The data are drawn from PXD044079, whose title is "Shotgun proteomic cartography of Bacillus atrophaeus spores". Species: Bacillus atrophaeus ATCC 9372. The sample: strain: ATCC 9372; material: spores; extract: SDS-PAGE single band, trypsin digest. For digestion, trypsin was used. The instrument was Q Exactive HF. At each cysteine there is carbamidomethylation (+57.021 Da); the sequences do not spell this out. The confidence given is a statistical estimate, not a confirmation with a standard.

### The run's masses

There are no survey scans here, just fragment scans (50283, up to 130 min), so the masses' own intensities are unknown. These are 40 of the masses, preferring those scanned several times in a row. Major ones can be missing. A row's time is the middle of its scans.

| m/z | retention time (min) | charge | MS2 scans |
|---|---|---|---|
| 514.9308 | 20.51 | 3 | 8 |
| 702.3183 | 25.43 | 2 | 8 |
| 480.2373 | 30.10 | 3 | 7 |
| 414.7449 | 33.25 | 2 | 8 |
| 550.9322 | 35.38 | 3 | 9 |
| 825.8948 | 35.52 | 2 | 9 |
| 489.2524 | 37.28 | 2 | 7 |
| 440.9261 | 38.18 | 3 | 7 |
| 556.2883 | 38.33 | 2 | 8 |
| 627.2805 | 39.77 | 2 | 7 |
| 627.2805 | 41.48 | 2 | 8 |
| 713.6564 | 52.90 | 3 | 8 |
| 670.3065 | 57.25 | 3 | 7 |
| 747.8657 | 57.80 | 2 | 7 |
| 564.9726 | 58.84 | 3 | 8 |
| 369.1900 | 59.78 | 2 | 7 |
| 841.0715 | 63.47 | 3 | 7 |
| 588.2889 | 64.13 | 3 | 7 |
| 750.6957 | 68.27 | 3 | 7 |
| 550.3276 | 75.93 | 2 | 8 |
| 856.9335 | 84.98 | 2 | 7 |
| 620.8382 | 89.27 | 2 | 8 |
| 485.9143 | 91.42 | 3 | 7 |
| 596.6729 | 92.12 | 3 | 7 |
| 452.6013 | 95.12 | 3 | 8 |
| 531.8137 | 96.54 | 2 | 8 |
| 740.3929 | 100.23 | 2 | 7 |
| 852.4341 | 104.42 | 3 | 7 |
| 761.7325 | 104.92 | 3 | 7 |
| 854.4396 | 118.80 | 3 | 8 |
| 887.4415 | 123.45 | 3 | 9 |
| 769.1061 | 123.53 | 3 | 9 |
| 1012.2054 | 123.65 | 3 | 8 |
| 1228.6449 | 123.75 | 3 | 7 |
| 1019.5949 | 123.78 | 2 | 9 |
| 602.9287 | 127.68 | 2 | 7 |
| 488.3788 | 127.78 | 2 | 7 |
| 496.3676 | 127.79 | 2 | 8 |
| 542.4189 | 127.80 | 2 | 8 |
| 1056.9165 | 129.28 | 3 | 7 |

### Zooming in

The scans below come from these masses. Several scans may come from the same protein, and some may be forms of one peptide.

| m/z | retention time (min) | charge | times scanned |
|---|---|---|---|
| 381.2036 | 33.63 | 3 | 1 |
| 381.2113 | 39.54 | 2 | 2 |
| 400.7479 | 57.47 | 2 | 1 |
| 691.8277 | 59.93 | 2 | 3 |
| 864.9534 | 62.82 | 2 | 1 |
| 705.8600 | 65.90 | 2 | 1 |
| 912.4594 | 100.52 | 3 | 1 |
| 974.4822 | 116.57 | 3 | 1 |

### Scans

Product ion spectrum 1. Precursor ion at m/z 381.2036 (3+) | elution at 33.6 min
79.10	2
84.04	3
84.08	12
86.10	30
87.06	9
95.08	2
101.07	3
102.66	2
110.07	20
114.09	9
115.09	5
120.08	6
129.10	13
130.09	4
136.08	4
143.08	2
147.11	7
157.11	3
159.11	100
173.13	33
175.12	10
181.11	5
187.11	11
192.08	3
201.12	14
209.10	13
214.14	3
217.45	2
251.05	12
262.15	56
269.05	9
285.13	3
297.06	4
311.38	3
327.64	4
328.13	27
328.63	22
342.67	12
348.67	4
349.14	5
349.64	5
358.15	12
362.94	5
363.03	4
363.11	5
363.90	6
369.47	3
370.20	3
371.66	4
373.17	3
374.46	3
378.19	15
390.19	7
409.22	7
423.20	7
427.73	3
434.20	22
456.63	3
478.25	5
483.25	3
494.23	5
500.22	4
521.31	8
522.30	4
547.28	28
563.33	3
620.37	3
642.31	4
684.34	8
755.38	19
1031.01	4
Interpreted peaks: y1 +R at 175.12, y2 +S at 262.15, y4 +GD at 434.20, y5 +I at 547.28, y6 +H at 684.34, y6 2+ at 342.67, y7 +A at 755.38, y7 2+ at 378.19, y8 2+ +V at 427.73, y9 2+ +T at 478.25, b2 +SV at 187.11, y1-H2O at 157.11, a2 at 159.11, int VT-CO at 173.13, int AH-CO at 181.11, int VT at 201.12, int AH at 209.10, int IGDS at 373.17, int TVAH at 409.22, int HIGD at 423.20, imm(L/I) at 86.10, imm(H) at 110.07
Peptide candidates:
1. SVTVAHIGDSR: near certain, 99%

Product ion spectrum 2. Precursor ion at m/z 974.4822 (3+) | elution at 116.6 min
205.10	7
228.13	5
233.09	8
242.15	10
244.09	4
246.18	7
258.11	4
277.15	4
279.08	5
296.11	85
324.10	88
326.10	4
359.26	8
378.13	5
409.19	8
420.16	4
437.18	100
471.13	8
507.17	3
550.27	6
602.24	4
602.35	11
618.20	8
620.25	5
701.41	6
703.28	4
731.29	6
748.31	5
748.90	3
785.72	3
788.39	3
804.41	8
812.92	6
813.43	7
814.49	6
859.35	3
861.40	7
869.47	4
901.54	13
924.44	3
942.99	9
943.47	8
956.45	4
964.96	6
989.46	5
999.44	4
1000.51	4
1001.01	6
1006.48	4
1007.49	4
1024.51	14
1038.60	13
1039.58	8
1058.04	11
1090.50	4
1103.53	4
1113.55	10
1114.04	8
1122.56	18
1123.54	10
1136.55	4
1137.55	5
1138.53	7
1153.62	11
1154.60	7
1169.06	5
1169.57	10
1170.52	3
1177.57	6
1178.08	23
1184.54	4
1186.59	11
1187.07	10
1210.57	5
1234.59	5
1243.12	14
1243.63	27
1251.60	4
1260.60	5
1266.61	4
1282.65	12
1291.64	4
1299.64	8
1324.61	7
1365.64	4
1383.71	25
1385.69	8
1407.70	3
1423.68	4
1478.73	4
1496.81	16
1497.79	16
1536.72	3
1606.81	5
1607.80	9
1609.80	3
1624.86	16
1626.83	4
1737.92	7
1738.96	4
Interpreted peaks: y2 +VK at 246.18, y3 +L at 359.26, y5 +NE at 602.35, y6 +V at 701.41, y7 +L at 814.49, y8 +S at 901.54, y9 +H at 1038.60, y10 +D at 1153.62, y11 +E at 1282.65, y12 +T at 1383.71, y13 +L at 1496.81, y13 2+ at 748.90, y14 +Q at 1624.86, y14 2+ at 812.92, y15 +I at 1737.92, y15 2+ at 869.47, y16 2+ +F at 942.99, y17 2+ +D at 1000.51, y18 2+ +D at 1058.04, y19 2+ +E at 1122.56, y20 2+ +Q at 1186.59, y21 2+ +L at 1243.12, b2 +CY at 324.10, b3 +L at 437.18, b4 +L at 550.27, y14-NH3 at 1607.80, y14-NH3 2+ at 804.41, y19-H2O 2+ at 1113.55, y19-NH3 2+ at 1114.04, y20-H2O 2+ at 1177.57, y20-NH3 2+ at 1178.08, a2 at 296.11, a3 at 409.19, int LQ at 242.15, int NE at 244.09, int QE at 258.11, int YL at 277.15, int DDF at 378.13, int EDDF at 507.17, y14 2+ iso1 at 813.43, y17 2+ iso1 at 1001.01, y21 2+ iso1 at 1243.63
Peptide candidates:
1. CYLLQEDDFIQLTEDHSLVNELVK: near certain, 99%

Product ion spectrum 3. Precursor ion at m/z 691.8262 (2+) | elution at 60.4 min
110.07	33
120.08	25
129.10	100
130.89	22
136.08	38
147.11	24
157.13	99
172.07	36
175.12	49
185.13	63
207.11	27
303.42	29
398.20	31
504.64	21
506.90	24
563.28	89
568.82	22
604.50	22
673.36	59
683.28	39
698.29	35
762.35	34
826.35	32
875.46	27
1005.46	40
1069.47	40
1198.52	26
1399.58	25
Interpreted peaks: y1 +R at 175.12, y5 at 698.29, y6 +Q at 826.35, y9 +SGV at 1069.47, y10 +E at 1198.52, b2 +AL at 185.13, y6-CH4SO at 762.35, a2 at 157.13, imm(F) at 120.08
Peptide candidates:
1. ALESGVQDM[Oxidation]FNR: likely, 70%

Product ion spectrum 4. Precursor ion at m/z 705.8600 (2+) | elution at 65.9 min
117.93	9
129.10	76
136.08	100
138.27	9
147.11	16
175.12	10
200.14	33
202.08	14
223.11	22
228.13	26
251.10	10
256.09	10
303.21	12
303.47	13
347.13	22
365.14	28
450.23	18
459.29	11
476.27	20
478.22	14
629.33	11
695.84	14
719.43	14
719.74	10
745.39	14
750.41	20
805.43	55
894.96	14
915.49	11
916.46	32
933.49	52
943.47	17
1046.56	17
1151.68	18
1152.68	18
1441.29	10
Interpreted peaks: y1 +K at 147.11, y4 +SLE at 476.27, y7 +VTE at 805.43, y8 +Q at 933.49, y9 +I at 1046.56, b2 +YS at 251.10, b3 +N at 365.14, b4 +I at 478.22, y1-H2O at 129.10, y8-NH3 at 916.46, b3-H2O at 347.13, a2 at 223.11, a4 at 450.23, int NI-CO at 200.14, int SN at 202.08, int NI at 228.13, imm(Y) at 136.08
Peptide candidates:
1. YSNIQVTESLEK: near certain, 99%

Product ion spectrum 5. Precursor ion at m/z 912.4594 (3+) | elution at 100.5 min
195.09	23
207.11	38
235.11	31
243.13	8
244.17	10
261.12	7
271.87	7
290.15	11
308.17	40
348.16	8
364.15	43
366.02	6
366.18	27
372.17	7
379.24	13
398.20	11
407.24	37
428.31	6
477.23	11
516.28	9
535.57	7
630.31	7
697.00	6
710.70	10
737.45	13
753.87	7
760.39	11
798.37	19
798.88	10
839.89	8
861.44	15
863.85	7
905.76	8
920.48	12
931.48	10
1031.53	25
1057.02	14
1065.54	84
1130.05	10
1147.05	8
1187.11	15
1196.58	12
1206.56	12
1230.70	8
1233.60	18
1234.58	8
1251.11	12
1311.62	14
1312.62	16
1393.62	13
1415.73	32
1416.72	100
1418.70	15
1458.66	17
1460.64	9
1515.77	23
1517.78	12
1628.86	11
Interpreted peaks: y2 +DR at 290.15, y6 at 760.39, y7 +T at 861.44, y9 +GL at 1031.53, y9 2+ at 516.28, y11 +SD at 1233.60, y12 +C at 1393.62, y13 2+ +L at 753.87, y19 2+ at 1065.54, y20 2+ +E at 1130.05, y22 2+ +EL at 1251.11, b2 +SF at 235.11, b3 +E at 364.15, b4 +L at 477.23, y19-NH3 2+ at 1057.02, a2 at 207.11, int ELE at 372.17, int PGDK at 398.20
Peptide candidates:
1. SFELEPGDKLLLCSDGLTNKVEDR: very likely, 90%

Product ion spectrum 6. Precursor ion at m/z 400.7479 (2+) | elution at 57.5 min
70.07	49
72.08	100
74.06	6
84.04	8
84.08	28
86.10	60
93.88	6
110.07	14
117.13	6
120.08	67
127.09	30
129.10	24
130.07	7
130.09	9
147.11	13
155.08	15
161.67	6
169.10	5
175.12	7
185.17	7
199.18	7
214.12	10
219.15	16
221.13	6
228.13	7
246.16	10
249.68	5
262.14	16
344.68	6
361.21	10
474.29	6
Interpreted peaks: y1 +K at 147.11, y2 +D at 262.14, y3 +V at 361.21, y4 +L at 474.29, b2 +VN at 214.12, y1-H2O at 129.10, y1-NH3 at 130.09, imm(V) at 72.08, imm(K-NH3) at 84.08, imm(L/I) at 86.10
Peptide candidates:
1. VNLLVDK: near certain, 98%

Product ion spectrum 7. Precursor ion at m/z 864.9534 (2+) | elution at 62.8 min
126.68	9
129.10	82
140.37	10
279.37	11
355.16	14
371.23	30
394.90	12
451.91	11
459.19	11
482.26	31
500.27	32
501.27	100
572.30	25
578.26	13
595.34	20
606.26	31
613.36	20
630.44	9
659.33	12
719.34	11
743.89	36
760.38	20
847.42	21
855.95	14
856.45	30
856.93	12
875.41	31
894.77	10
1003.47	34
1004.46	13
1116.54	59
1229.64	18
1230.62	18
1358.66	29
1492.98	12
Interpreted peaks: y4 at 501.27, y5 +A at 572.30, y6 +S at 659.33, y7 +T at 760.38, y8 +D at 875.41, y9 +Q at 1003.47, y10 +L at 1116.54, y11 +I at 1229.64, y12 +E at 1358.66, y13 2+ +K at 743.89, b3 +ELK at 371.23, b4 +E at 500.27, b5 +I at 613.36, y1-H2O at 129.10, b4-H2O at 482.26, b5-H2O at 595.34, parent-H2O 2+ at 855.95, parent-NH3 2+ at 856.45, int PQE at 355.16
Peptide candidates:
1. ELKEILQDTSAPQEK: near certain, 99%

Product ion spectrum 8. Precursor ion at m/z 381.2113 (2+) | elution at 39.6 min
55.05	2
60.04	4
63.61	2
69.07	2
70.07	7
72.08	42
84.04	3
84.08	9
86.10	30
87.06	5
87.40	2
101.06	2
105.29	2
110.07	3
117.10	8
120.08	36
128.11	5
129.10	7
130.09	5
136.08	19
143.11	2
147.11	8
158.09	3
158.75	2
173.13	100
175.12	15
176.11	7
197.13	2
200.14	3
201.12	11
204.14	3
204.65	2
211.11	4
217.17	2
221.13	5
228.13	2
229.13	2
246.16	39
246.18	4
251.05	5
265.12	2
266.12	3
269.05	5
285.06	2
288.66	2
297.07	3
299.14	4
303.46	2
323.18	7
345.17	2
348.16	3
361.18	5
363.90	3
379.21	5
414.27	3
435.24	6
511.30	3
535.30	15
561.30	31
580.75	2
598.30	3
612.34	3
Interpreted peaks: y1 +R at 175.12, y2 +A at 246.16, y3 +D at 361.18, y5 +SI at 561.30, b2 +SI at 201.12, y1-NH3 at 158.09, y2-NH3 at 229.13, a1 at 60.04, a2 at 173.13, imm(L/I) at 86.10
Peptide candidates:
1. SISIDAR: very likely, 90%

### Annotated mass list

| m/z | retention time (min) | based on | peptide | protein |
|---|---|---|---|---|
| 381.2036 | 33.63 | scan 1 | SVTVAHIGDSR | Phosphorylated protein phosphatase (A0ABN3Z7X7) |
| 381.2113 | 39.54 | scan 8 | SISIDAR | Phosphorylated protein phosphatase (A0ABN3Z7X7) |
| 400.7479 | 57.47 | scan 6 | VNLLVDK | Phosphorylated protein phosphatase (A0ABN3Z7X7) |
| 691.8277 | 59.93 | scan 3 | ALESGVQDM[Oxidation]FNR (uncertain) | Late competence protein ComER (A0ABN3ZBG6), if the peptide is right |
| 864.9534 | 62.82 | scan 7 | ELKEILQDTSAPQEK | Phosphorylated protein phosphatase (A0ABN3Z7X7) |
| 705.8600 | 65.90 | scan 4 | YSNIQVTESLEK | Late competence protein ComER (A0ABN3ZBG6) |
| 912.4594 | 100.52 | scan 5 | SFELEPGDKLLLCSDGLTNKVEDR | Phosphorylated protein phosphatase (A0ABN3Z7X7) |
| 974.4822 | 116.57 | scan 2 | CYLLQEDDFIQLTEDHSLVNELVK | Phosphorylated protein phosphatase (A0ABN3Z7X7) |

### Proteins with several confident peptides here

- Scans 1, 2, 5, 6, 7 and 8: 6 peptides of Phosphorylated protein phosphatase (BATR1942_05675, A0ABN3Z7X7). These scans cover residues 115-149 and 176-228 of its 256 residues.